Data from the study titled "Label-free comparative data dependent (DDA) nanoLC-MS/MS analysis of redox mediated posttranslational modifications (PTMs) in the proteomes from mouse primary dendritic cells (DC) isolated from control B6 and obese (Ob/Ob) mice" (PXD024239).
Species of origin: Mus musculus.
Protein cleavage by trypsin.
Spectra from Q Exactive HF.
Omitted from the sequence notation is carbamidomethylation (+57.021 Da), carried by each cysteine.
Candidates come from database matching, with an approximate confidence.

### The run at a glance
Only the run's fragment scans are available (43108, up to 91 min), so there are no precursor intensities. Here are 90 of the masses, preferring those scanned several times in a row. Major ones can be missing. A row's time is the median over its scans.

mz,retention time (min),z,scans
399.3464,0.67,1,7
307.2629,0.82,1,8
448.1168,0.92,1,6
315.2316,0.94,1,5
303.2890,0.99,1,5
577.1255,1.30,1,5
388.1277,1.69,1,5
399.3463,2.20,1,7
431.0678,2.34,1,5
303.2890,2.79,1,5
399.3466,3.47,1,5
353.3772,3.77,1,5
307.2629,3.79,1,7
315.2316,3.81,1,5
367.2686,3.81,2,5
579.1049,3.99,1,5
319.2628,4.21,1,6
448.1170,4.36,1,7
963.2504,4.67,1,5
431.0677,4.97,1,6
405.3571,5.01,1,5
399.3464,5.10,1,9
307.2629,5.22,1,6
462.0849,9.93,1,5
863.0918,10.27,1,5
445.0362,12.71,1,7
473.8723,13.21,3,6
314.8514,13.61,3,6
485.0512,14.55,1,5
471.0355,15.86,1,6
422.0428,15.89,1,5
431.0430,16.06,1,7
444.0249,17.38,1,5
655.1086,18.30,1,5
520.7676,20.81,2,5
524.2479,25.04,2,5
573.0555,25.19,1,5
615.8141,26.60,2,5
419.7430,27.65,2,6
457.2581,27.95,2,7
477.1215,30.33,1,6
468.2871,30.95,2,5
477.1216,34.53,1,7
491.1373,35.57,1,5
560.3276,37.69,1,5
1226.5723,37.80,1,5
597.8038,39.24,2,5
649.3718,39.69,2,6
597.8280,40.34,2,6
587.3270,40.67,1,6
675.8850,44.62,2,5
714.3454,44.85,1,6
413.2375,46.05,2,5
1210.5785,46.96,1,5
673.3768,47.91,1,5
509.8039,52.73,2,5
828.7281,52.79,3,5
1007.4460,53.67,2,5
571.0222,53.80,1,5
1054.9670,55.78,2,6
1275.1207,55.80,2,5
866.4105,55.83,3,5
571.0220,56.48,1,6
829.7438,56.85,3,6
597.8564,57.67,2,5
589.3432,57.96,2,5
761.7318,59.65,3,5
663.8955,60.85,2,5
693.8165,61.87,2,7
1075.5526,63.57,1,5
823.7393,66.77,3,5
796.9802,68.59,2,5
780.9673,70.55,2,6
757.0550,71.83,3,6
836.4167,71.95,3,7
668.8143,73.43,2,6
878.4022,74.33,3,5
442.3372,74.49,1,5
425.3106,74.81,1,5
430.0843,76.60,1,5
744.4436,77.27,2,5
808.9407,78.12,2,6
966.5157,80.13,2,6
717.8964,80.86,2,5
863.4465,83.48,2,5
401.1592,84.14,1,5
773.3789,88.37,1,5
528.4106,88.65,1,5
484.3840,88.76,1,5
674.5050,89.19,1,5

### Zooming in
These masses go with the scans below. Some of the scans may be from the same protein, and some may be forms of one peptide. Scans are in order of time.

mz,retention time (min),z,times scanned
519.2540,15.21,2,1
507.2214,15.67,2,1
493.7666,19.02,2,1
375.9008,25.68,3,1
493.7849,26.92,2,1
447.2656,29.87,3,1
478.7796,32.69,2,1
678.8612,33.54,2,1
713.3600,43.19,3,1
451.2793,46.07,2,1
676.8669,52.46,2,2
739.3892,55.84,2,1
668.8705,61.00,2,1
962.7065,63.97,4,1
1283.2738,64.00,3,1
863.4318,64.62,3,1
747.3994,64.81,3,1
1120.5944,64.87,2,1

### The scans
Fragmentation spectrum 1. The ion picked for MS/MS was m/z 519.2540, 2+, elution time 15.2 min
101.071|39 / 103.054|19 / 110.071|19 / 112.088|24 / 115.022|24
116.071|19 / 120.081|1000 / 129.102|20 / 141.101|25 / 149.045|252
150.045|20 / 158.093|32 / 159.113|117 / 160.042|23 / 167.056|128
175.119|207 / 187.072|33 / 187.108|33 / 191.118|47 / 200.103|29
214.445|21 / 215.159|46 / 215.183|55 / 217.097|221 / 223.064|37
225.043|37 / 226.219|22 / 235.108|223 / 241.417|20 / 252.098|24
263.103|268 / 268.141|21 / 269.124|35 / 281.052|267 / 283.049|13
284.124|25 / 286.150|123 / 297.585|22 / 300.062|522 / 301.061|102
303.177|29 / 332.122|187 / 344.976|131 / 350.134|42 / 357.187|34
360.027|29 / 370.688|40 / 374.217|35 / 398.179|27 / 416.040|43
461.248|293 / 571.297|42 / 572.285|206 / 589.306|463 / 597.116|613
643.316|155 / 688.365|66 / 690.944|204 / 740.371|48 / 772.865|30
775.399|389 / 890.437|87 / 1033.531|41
Matched peaks:
- 175.119: y1 +R
- 303.177: y2 +Q
- 374.217: y3 +A
- 461.248: y4 +S
- 589.306: y5 +Q
- 688.365: y6 +V
- 775.399: y7 +S
- 890.437: y8 +D
- 263.103: b2 +FD
- 350.134: b3 +S
- 158.093: y1-NH3
- 286.150: y2-NH3
- 357.187: y3-NH3
- 571.297: y5-H2O
- 572.285: y5-NH3
- 332.122: b3-H2O
- 235.108: a2
- 159.113: internal SV-CO
- 187.108: internal SV
- 200.103: internal AQ
- 101.071: Q immonium
- 112.088: R-NH3 immonium
- 120.081: F immonium
What it could be:
- FDSVQSAQR, almost certain, 99%
Protein: Heterogeneous nuclear ribonucleoprotein L (Hnrnpl, Q8R081)

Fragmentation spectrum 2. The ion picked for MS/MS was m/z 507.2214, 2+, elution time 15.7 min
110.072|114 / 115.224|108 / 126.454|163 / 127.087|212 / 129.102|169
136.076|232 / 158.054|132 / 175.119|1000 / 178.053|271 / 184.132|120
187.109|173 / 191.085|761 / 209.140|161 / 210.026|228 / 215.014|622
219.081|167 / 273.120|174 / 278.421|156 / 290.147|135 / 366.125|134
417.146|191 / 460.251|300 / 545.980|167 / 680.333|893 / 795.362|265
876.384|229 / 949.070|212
Matched peaks:
- 175.119: y1 +R
- 290.147: y2 +D
- 460.251: y4 +AV
- 680.333: y6 +GY
- 795.362: y7 +D
- 219.081: b2 +M[Oxidation]A
- 273.120: y2-NH3
- 191.085: a2
- 136.076: Y immonium
What it could be:
- M[Oxidation]ADGYAVDR, almost certain, 99%
Protein: Heterogeneous nuclear ribonucleoprotein L (Hnrnpl, Q8R081)

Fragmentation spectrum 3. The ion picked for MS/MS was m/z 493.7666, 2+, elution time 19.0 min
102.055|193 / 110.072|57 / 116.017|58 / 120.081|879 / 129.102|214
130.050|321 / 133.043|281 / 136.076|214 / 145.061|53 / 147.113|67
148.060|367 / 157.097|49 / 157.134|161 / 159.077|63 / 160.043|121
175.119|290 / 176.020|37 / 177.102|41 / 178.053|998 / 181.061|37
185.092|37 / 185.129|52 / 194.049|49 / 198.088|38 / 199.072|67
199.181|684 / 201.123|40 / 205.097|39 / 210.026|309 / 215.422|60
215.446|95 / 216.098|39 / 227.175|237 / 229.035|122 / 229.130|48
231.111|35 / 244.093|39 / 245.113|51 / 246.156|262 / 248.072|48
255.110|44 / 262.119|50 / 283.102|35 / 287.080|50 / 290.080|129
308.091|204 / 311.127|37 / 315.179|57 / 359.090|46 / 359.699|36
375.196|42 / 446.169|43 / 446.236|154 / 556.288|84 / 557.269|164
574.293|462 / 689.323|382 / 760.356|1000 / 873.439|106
Matched peaks:
- 175.119: y1 +R
- 246.156: y2 +A
- 375.196: y3 +E
- 446.236: y4 +A
- 574.293: y5 +Q
- 689.323: y6 +D
- 760.356: y7 +A
- 873.439: y8 +L
- 227.175: b2 +LL
- 229.130: y2-NH3
- 556.288: y5-H2O
- 557.269: y5-NH3
- 199.181: a2
- 102.055: E immonium
What it could be:
- LLADQAEAR, almost certain, 99%
Protein: Large ribosomal subunit protein eL19 (Rpl19, P84099)

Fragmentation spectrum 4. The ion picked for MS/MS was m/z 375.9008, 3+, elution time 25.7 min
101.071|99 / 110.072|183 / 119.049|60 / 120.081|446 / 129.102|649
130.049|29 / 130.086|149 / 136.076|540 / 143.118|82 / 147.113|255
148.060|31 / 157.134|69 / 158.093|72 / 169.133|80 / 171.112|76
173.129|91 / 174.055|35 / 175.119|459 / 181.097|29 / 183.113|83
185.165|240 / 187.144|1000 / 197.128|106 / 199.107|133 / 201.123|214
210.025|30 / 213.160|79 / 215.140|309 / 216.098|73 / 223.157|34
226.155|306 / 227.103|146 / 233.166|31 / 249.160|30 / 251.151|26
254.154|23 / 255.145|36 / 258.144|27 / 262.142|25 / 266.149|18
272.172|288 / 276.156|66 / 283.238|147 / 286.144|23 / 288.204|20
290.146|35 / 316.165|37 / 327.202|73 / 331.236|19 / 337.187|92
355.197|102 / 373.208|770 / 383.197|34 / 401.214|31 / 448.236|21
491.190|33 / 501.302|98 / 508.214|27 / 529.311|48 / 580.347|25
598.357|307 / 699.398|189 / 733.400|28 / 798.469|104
Matched peaks:
- 147.113: y1 +K
- 276.156: y2 +E
- 373.208: y3 +P
- 501.302: y4 +K
- 251.151: y4 2+
- 598.357: y5 +P
- 699.398: y6 +T
- 798.469: y7 +V
- 215.140: b2 +IT
- 129.102: y1-H2O
- 130.086: y1-NH3
- 258.144: y2-H2O
- 355.197: y3-H2O
- 580.347: y5-H2O
- 197.128: b2-H2O
- 187.144: a2
- 327.202: internal TPK
What it could be:
- ITLVTPKPEK, almost certain, 99%
Protein: Coatomer subunit gamma-2 (Copg2, Q9QXK3)

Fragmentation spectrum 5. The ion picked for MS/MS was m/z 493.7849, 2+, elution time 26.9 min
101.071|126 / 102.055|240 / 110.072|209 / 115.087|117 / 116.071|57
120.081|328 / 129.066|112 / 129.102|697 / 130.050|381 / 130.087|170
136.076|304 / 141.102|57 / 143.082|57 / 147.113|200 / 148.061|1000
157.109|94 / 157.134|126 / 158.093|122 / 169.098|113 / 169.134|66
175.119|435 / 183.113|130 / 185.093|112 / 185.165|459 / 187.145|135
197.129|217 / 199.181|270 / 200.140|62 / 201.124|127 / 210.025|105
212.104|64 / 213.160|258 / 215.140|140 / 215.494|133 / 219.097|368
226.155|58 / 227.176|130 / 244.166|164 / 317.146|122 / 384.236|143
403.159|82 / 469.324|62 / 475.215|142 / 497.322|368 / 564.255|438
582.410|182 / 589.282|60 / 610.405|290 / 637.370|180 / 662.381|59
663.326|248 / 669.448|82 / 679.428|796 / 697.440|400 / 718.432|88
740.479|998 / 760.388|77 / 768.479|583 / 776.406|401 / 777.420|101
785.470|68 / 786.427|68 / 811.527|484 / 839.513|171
Matched peaks:
- 148.061: y1 +E
- 219.097: y2 +A
- 384.236: b3 +RQV
- 497.322: b4 +L
- 610.405: b5 +L
- 697.440: b6 +S
- 768.479: b7 +A
- 839.513: b8 +A
- 130.050: y1-H2O
- 679.428: b6-H2O
- 469.324: a4
- 582.410: a5
- 740.479: a7
- 101.071: Q immonium
- 102.055: E immonium
What it could be:
- RQVLLSAAE, almost certain, 99%
Protein: T-complex protein 1 subunit beta (Cct2, P80314)

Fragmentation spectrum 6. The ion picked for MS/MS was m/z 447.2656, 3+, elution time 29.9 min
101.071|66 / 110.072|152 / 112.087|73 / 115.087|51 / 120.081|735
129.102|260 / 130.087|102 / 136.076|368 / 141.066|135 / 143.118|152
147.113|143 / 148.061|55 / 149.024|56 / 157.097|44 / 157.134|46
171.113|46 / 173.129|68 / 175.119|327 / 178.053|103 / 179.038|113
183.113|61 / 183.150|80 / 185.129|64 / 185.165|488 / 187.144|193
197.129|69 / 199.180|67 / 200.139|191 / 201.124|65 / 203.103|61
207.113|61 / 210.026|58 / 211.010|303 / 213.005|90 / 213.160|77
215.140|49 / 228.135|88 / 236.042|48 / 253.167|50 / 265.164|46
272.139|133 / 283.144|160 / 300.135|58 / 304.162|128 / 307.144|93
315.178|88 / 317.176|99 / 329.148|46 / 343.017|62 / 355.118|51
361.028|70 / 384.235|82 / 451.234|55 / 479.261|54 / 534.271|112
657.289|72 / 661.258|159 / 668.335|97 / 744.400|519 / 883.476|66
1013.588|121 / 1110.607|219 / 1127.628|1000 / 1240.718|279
Matched peaks:
- 175.119: y1 +R
- 534.271: y5
- 744.400: y7 +PI
- 1013.588: y9 +IR
- 1127.628: y10 +N
- 1240.718: y11 +I
- 213.160: b2 +VI
- 272.139: y2-NH3
- 315.178: y6-H2O 2+
- 883.476: y8-NH3
- 1110.607: y10-NH3
- 185.165: a2
- 384.235: internal NIR
- 112.087: R-NH3 immonium
What it could be:
- VINIRPISTGNR, almost certain, 98%
Protein: Replication protein A 70 kDa DNA-binding subunit (Rpa1, Q8VEE4)

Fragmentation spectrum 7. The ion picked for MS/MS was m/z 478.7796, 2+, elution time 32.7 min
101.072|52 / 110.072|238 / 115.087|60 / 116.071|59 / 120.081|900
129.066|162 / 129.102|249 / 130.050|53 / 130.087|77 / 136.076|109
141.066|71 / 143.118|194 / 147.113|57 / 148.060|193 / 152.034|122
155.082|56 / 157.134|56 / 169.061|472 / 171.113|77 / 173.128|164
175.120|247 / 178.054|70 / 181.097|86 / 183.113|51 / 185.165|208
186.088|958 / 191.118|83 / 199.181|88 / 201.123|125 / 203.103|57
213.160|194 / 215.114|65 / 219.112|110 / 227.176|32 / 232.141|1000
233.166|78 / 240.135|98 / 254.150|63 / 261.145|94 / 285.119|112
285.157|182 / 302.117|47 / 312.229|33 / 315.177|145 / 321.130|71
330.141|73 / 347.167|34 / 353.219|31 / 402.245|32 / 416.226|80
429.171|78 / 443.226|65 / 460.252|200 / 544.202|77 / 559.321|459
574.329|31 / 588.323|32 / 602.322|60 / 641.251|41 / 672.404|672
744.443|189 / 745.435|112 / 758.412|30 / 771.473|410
Matched peaks:
- 175.120: y1 +R
- 232.141: y2 +G
- 347.167: y3 +D
- 460.252: y4 +L
- 559.321: y5 +V
- 672.404: y6 +L
- 771.473: y7 +V
- 186.088: b2 +GQ
- 285.157: b3 +V
- 215.114: y2-NH3
- 330.141: y3-NH3
- 443.226: y4-NH3
- 169.061: b2-NH3
- 185.165: internal VL-CO
- 213.160: internal VL
- 312.229: internal VLV
- 101.072: Q immonium
What it could be:
- GQVLVLDGR, almost certain, 99%
Protein: Large ribosomal subunit protein uL13 (Rpl13a, P19253)

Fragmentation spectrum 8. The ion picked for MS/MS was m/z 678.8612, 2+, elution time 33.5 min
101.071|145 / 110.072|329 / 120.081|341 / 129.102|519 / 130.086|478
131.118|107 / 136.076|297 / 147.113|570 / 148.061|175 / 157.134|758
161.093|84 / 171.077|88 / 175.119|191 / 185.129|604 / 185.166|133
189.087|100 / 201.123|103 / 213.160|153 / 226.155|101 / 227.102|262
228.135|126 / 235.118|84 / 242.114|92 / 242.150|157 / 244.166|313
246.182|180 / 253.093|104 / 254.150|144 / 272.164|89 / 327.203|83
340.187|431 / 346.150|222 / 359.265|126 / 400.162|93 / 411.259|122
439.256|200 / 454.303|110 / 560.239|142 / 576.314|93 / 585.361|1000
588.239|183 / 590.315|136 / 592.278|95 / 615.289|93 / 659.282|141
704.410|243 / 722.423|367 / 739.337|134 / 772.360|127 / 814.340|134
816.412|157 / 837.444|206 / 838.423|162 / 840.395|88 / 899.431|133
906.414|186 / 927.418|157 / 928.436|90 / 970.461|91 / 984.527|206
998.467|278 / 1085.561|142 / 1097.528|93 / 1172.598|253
Matched peaks:
- 147.113: y1 +K
- 246.182: y2 +V
- 359.265: y3 +L
- 585.361: y5 +PE
- 722.423: y6 +H
- 837.444: y7 +D
- 984.527: y8 +F
- 1085.561: y9 +T
- 1172.598: y10 +S
- 185.129: b2 +IA
- 272.164: b3 +S
- 772.360: b7
- 998.467: b9 +PE
- 129.102: y1-H2O
- 130.086: y1-NH3
- 704.410: y6-H2O
- 254.150: b3-H2O
- 157.134: a2
- 244.166: a3
- 970.461: a9
- 161.093: internal ST-CO
- 171.077: internal ST-H2O
- 185.166: internal LV-CO
- 189.087: internal ST
- 213.160: internal LV
- 227.102: internal PE
- 235.118: internal HP
- 253.093: internal DH
- 340.187: internal PEL
- 400.162: internal FDH
- 439.256: internal PELV
- 110.072: H immonium
- 120.081: F immonium
What it could be:
- IASTFDHPELVK, almost certain, 99%
Protein: T-complex protein 1 subunit beta (Cct2, P80314)

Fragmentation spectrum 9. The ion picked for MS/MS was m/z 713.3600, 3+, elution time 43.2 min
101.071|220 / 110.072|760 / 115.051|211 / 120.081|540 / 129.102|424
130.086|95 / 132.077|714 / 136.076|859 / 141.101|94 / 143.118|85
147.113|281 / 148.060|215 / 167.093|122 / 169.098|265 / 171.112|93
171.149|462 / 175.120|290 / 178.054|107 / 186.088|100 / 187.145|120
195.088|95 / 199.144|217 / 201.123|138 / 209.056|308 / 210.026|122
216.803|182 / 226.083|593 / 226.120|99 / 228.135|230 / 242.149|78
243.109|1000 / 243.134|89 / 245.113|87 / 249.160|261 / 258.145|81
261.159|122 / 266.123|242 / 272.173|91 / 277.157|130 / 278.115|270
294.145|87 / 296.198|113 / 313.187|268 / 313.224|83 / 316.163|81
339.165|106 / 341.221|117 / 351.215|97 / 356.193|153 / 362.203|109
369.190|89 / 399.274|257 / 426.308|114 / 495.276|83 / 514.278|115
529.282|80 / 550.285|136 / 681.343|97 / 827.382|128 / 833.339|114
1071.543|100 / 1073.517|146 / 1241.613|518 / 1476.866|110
Matched peaks:
- 147.113: y1 +K
- 362.203: y3 +SQ
- 550.285: y5 +ST
- 827.382: y7 +NY
- 1073.517: y9 +FV
- 1241.613: y11 +PA
- 243.109: b2 +NQ
- 356.193: b3 +I
- 129.102: y1-H2O
- 130.086: y1-NH3
- 258.145: y2-NH3
- 226.083: b2-NH3
- 339.165: b3-NH3
- 242.149: internal IAG
- 266.123: internal AGH
- 316.163: internal PAF
- 101.071: Q immonium
- 110.072: H immonium
- 120.081: F immonium
- 136.076: Y immonium
What it could be:
- NQIYIAGHPAFVNYSTSQK, highly likely, 90%
Protein: Heterogeneous nuclear ribonucleoprotein L (Hnrnpl, Q8R081)

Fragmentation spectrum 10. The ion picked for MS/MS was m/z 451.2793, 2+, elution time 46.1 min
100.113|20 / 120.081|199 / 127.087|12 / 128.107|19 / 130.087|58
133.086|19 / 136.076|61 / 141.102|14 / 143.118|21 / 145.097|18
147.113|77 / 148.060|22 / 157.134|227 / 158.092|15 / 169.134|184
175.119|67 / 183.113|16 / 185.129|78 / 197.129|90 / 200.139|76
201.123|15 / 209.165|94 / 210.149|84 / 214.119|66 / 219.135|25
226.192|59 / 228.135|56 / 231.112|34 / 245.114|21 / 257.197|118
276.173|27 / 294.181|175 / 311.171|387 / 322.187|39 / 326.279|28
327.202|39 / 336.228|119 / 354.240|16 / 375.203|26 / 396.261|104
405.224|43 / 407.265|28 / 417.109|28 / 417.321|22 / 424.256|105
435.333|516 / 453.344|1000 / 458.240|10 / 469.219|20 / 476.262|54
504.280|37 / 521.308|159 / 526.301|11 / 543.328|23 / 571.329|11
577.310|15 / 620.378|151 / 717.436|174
Matched peaks:
- 147.113: y1 +K
- 294.181: y2 +F
- 407.265: y3 +I
- 521.308: y4 +N
- 620.378: y5 +V
- 717.436: y6 +P
- 185.129: b2 +LA
- 130.087: y1-NH3
- 276.173: y2-H2O
- 504.280: y4-NH3
- 157.134: a2
- 311.171: internal PVN
- 327.202: internal VNI
- 375.203: internal NIF
- 424.256: internal PVNI
- 120.081: F immonium
What it could be:
- LAPVNIFK, almost certain, 99%
Protein: T-complex protein 1 subunit beta (Cct2, P80314)

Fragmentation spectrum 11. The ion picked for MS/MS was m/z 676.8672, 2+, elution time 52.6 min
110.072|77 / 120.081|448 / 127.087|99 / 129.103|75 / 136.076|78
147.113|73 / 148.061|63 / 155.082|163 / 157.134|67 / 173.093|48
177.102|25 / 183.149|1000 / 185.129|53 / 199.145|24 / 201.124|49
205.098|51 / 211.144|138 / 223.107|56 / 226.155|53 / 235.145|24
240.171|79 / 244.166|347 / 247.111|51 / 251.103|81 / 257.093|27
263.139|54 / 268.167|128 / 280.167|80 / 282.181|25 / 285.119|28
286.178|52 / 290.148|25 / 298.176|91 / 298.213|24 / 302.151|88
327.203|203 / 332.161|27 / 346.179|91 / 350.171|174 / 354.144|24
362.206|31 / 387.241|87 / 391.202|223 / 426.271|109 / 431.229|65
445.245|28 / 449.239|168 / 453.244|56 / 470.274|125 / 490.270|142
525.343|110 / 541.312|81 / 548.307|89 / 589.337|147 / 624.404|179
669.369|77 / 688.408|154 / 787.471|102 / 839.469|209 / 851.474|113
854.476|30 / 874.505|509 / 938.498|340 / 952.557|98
Matched peaks:
- 147.113: y1 +K
- 244.166: y2 +P
- 391.202: y3 +M[Oxidation]
- 490.270: y4 +V
- 589.337: y5 +V
- 688.408: y6 +V
- 851.474: y7 +Y
- 938.498: y8 +S
- 205.098: b2 +FG
- 302.151: b3 +P
- 129.103: y1-H2O
- 226.155: y2-H2O
- 327.203: y3-CH4SO
- 426.271: y4-CH4SO
- 525.343: y5-CH4SO
- 787.471: y7-CH4SO
- 874.505: y8-CH4SO
- 177.102: a2
- 268.167: internal GPI
- 280.167: internal PIS-H2O
- 298.176: internal PIS
- 298.213: internal VVV
- 332.161: internal SYV-H2O
- 346.179: internal VVM[Oxidation]
- 350.171: internal SYV
- 362.206: internal YVV
- 449.239: internal SYVV
- 120.081: F immonium
- 136.076: Y immonium
What it could be:
- FGPISYVVVM[Oxidation]PK, almost certain, 99%
Protein: Heterogeneous nuclear ribonucleoprotein L (Hnrnpl, Q8R081)

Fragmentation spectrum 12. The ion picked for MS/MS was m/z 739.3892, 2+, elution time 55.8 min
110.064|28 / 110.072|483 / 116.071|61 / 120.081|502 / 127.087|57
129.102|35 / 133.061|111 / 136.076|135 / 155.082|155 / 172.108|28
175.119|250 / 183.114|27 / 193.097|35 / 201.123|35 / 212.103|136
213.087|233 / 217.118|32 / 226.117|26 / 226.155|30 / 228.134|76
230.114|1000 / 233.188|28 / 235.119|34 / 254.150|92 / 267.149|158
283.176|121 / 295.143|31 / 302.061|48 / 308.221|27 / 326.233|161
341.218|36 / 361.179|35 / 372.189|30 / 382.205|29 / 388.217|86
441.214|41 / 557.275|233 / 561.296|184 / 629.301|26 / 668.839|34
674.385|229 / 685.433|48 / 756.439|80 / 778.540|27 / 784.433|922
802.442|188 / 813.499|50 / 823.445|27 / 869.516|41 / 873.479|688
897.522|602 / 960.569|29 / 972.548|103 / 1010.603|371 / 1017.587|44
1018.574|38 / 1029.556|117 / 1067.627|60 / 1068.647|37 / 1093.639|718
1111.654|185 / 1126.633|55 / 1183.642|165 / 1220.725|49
Matched peaks:
- 175.119: y1 +R
- 361.179: y3 +AD
- 561.296: y5 +SI
- 674.385: y6 +L
- 802.442: y7 +Q
- 873.479: y8 +A
- 972.548: y9 +V
- 1029.556: y10 +G
- 1126.633: y11 +P
- 1183.642: y12 +G
- 295.143: b2 +FF
- 784.433: y7-H2O
- 267.149: a2
- 212.103: internal GPG
- 228.134: internal GVA
- 254.150: internal PGV
- 120.081: F immonium
What it could be:
- FFGPGVAQLSIADR, highly likely, 90%
Protein: Cytoplasmic aconitate hydratase (Aco1, P28271)

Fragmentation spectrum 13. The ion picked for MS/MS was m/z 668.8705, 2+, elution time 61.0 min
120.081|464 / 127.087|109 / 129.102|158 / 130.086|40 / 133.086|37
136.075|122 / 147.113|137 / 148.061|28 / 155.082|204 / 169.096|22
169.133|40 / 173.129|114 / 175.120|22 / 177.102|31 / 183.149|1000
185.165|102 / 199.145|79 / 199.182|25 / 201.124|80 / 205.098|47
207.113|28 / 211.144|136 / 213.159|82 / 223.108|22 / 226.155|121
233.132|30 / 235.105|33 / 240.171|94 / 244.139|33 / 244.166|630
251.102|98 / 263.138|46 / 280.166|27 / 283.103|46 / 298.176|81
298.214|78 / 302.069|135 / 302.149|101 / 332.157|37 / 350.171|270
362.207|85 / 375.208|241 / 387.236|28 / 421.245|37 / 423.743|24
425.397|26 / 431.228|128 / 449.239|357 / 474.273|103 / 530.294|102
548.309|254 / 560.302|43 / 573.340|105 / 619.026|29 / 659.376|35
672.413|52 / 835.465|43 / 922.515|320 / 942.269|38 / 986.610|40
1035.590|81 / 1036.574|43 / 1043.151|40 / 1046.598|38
Relative to scan 11, the neutral mass is about 15.99 Da lighter. Shared peaks include that scan's b2, b3, y1 and y2. Shifted by that mass: that scan's y3 to 375.208, y4 to 474.273, y5 to 573.340, y6 to 672.413, y7 to 835.465.
Matched peaks:
- 147.113: y1 +K
- 244.166: y2 +P
- 375.208: y3 +M
- 474.273: y4 +V
- 573.340: y5 +V
- 672.413: y6 +V
- 835.465: y7 +Y
- 922.515: y8 +S
- 1035.590: y9 +I
- 205.098: b2 +FG
- 302.149: b3 +P
- 129.102: y1-H2O
- 130.086: y1-NH3
- 226.155: y2-H2O
- 177.102: a2
- 280.166: internal PIS-H2O
- 298.176: internal PIS
- 298.214: internal VVV
- 350.171: internal SYV
- 362.207: internal YVV
- 449.239: internal SYVV
- 659.376: internal PISYVV
- 120.081: F immonium
- 136.075: Y immonium
What it could be:
- FGPISYVVVMPK, almost certain, 99%
Protein: Heterogeneous nuclear ribonucleoprotein L (Hnrnpl, Q8R081)

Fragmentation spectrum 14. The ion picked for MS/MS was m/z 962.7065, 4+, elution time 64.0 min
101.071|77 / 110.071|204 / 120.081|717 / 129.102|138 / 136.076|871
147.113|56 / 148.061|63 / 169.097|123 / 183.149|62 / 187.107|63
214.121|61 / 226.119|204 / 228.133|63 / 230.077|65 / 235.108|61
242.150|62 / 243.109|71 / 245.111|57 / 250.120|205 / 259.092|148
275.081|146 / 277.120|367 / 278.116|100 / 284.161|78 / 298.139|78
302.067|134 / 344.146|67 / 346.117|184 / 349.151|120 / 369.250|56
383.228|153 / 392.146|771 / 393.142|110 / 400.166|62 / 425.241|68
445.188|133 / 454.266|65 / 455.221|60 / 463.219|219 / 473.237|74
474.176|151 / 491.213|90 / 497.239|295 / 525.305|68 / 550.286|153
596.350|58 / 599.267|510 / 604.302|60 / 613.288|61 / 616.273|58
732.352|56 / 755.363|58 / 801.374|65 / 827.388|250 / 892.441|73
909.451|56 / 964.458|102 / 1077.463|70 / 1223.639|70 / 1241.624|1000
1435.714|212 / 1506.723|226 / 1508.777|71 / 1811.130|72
Relative to scan 9, this peptide measures about 1709.74 Da heavier. Recurring here: that scan's y1, y5, y7 and y11.
Matched peaks:
- 147.113: y1 +K
- 550.286: y5
- 827.388: y7 +NY
- 1241.624: y11
- 1435.714: y13 +GH
- 1506.723: y14 +A
- 277.120: b2 +FE
- 392.146: b3 +D
- 491.213: b4 +V
- 604.302: b5 +L
- 732.352: b7 +GA
- 1077.463: b10 +CNA
- 129.102: y1-H2O
- 455.221: y8-NH3 2+
- 463.219: a4
- 169.097: internal PA
- 214.121: internal VN
- 230.077: internal DN
- 235.108: internal YA
- 242.150: internal QI
- 243.109: internal NQ
- 250.120: internal NY-CO
- 275.081: internal CN
- 278.116: internal NY
- 344.146: internal EDV
- 346.117: internal ACN
- 349.151: internal NYA
- 445.188: internal CNAV
- 101.071: Q immonium
- 110.071: H immonium
- 120.081: F immonium
- 136.076: Y immonium
What it could be:
- FEDVLGACNAVNYAADNQIYIAGHPAFVNYSTSQK, highly likely, 90%
Protein: Heterogeneous nuclear ribonucleoprotein L (Hnrnpl, Q8R081)

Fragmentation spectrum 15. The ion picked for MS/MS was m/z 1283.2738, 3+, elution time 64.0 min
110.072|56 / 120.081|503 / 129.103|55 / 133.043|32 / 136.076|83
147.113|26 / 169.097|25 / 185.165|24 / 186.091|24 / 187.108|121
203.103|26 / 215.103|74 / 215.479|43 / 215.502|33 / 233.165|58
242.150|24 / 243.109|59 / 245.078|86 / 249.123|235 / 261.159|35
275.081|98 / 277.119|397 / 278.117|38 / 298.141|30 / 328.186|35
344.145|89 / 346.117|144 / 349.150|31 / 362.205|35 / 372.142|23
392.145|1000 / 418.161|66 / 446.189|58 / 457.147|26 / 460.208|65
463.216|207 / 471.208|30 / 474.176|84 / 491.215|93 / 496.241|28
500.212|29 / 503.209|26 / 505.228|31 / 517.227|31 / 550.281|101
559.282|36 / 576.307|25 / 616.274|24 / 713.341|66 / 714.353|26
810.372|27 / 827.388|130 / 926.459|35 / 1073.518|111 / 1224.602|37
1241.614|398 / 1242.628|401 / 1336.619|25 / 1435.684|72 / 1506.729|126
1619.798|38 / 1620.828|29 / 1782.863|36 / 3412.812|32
The same neutral mass as scan 14, at another charge and at about the same time. Shared peaks include that scan's b3, b4, y1, y5, y7, y11, y13 and y14.
Matched peaks:
- 147.113: y1 +K
- 362.205: y3 +SQ
- 550.281: y5 +ST
- 713.341: y6 +Y
- 827.388: y7 +N
- 926.459: y8 +V
- 1073.518: y9 +F
- 1241.614: y11 +PA
- 1435.684: y13 +GH
- 1506.729: y14 +A
- 1619.798: y15 +I
- 1782.863: y16 +Y
- 1336.619: y24 2+
- 277.119: b2 +FE
- 392.145: b3 +D
- 491.215: b4 +V
- 129.103: y1-H2O
- 810.372: y7-NH3
- 1224.602: y11-NH3
- 714.353: b7-H2O
- 249.123: a2
- 463.216: a4
- 169.097: internal PA
- 187.108: internal DV-CO
- 215.103: internal DV
- 242.150: internal QI
- 243.109: internal NQ
- 245.078: internal ED
- 275.081: internal CN
- 328.186: internal DVL
- 344.145: internal EDV
- 346.117: internal ACN
- 349.150: internal NYA
- 110.072: H immonium
- 120.081: F immonium
- 133.043: C(cam) immonium
- 136.076: Y immonium
- 1242.628: y11 M+1
What it could be:
- FEDVLGACNAVNYAADNQIYIAGHPAFVNYSTSQK, highly likely, 90%
Protein: Heterogeneous nuclear ribonucleoprotein L (Hnrnpl, Q8R081)

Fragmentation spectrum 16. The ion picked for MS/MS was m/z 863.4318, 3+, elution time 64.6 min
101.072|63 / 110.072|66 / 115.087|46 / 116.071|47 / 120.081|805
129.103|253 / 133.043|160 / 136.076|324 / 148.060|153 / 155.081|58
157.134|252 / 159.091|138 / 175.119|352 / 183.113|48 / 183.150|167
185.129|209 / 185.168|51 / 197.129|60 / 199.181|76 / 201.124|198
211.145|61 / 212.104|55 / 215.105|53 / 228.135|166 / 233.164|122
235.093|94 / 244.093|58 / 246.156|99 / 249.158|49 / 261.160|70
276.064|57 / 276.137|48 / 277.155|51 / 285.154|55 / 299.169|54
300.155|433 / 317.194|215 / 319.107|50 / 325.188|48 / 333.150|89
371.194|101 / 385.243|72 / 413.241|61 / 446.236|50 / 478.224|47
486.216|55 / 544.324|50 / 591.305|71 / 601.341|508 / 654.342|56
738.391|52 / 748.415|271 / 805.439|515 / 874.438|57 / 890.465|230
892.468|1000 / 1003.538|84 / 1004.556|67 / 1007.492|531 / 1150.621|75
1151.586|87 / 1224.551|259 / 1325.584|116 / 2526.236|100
Matched peaks:
- 175.119: y1 +R
- 246.156: y2 +A
- 317.194: y3 +A
- 544.324: y5 +NL
- 601.341: y6 +G
- 748.415: y7 +F
- 805.439: y8 +G
- 185.129: b2 +IA
- 300.155: b3 +D
- 413.241: b4 +I
- 890.465: b8
- 157.134: a2
- 385.243: a4
- 228.135: internal NL
- 233.164: internal FI-CO
- 261.160: internal FI
- 276.064: internal CD
- 285.154: internal GNL
- 319.107: internal TGC
- 371.194: internal ADIA
- 120.081: F immonium
- 133.043: C(cam) immonium
- 136.076: Y immonium
What it could be:
- IADIADKYVFITGCDTGFGNLAAR, highly likely, 90%
Protein: Dehydrogenase/reductase SDR family member 9 (Dhrs9, Q58NB6)

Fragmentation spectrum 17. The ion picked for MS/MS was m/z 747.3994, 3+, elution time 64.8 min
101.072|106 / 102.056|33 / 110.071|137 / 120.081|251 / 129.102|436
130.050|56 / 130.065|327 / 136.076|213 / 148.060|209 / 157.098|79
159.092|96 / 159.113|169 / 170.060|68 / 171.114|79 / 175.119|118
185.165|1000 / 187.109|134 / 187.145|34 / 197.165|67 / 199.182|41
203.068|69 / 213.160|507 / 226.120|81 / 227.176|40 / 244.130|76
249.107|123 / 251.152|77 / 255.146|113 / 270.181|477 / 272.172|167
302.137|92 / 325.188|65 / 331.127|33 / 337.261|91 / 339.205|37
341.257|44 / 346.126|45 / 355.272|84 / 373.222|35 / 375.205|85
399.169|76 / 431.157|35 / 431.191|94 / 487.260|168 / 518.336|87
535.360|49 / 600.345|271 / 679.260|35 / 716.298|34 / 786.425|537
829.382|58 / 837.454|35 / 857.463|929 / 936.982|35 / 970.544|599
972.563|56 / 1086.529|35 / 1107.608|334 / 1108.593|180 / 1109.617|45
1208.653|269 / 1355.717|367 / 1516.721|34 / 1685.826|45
Matched peaks:
- 175.119: y1 +R
- 272.172: y2 +P
- 373.222: y3 +T
- 487.260: y4 +N
- 600.345: y5 +I
- 786.425: y6 +W
- 857.463: y7 +A
- 970.544: y8 +L
- 1107.608: y9 +H
- 1208.653: y10 +T
- 1355.717: y11 +F
- 1685.826: y14 +DSQ
- 213.160: b2 +VL
- 270.181: b3 +G
- 255.146: y2-NH3
- 185.165: a2
- 129.102: internal GV-CO
- 157.098: internal GV
- 159.113: internal VS-CO
- 171.114: internal LG
- 187.109: internal VS
- 203.068: internal DS
- 226.120: internal GVS-H2O
- 244.130: internal GVS
- 251.152: internal HL
- 302.137: internal SVD
- 331.127: internal DSQ
- 101.072: Q immonium
- 110.071: H immonium
- 120.081: F immonium
- 159.092: W immonium
What it could be:
- VLGVSVDSQFTHLAWINTPR, almost certain, 99%
Protein: Peroxiredoxin-2 (Prdx2, Q61171)

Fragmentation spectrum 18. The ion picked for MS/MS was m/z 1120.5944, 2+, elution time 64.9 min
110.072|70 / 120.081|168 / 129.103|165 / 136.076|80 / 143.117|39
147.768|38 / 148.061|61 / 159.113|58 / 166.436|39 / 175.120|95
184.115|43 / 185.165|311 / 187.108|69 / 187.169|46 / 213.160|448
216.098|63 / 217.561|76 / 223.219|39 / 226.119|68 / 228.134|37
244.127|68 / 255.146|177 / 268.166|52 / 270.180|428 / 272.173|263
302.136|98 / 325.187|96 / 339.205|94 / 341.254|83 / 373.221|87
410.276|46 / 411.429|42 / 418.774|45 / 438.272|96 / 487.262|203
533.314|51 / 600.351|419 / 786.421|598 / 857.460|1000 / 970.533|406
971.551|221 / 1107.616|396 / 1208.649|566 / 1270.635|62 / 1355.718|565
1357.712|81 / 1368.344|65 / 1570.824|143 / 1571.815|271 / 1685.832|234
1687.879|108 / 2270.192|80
Same neutral mass as scan 17, at another charge and at about the same time. Shared peaks include scan 17's y5, y6, y7, y8, y9, y10, y11 and y14.
Matched peaks:
- 175.120: y1 +R
- 272.173: y2 +P
- 373.221: y3 +T
- 487.262: y4 +N
- 600.351: y5 +I
- 786.421: y6 +W
- 857.460: y7 +A
- 970.533: y8 +L
- 1107.616: y9 +H
- 1208.649: y10 +T
- 1355.718: y11 +F
- 1570.824: y13 +SQ
- 1685.832: y14 +D
- 213.160: b2 +VL
- 270.180: b3 +G
- 1270.635: b12
- 255.146: y2-NH3
- 438.272: b5-H2O
- 185.165: a2
- 159.113: internal VS-CO
- 187.108: internal VS
- 216.098: internal SQ
- 226.119: internal GVS-H2O
- 228.134: internal IN
- 244.127: internal GVS
- 302.136: internal SVD
- 110.072: H immonium
- 120.081: F immonium
What it could be:
- VLGVSVDSQFTHLAWINTPR, almost certain, 99%
Protein: Peroxiredoxin-2 (Prdx2, Q61171)

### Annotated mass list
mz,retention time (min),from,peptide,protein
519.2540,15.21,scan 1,FDSVQSAQR,Hnrnpl
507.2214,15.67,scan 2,M[Oxidation]ADGYAVDR,Hnrnpl
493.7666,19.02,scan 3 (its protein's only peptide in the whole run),LLADQAEAR,Rpl19 (rests on one peptide)
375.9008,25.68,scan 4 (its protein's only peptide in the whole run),ITLVTPKPEK,Copg2 (rests on one peptide)
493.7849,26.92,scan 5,RQVLLSAAE,Cct2
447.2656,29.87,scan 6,VINIRPISTGNR,Rpa1
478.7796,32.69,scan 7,GQVLVLDGR,Rpl13a
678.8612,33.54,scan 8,IASTFDHPELVK,Cct2
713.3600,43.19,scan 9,NQIYIAGHPAFVNYSTSQK,Hnrnpl
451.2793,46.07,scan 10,LAPVNIFK,Cct2
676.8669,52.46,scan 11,FGPISYVVVM[Oxidation]PK,Hnrnpl
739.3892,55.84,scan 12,FFGPGVAQLSIADR,Aco1
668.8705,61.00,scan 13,FGPISYVVVMPK,Hnrnpl
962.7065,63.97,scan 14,FEDVLGACNAVNYAADNQIYIAGHPAFVNYSTSQK,Hnrnpl
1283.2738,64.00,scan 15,FEDVLGACNAVNYAADNQIYIAGHPAFVNYSTSQK,Hnrnpl
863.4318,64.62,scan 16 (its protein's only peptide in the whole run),IADIADKYVFITGCDTGFGNLAAR,Dhrs9 (rests on one peptide)
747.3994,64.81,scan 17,VLGVSVDSQFTHLAWINTPR,Prdx2
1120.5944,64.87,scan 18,VLGVSVDSQFTHLAWINTPR,Prdx2

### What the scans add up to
- Scans 1, 2, 9, 11, 13, 14 and 15: 5 peptides of Heterogeneous nuclear ribonucleoprotein L (Hnrnpl, Q8R081). These scans cover residues 122-133, 141-175, 235-243 and 423-431 of its 586 residues.
- Scans 5, 8 and 10: 3 peptides of T-complex protein 1 subunit beta (Cct2, P80314). These scans cover residues 6-13, 331-342 and 501-509 of its 535 residues.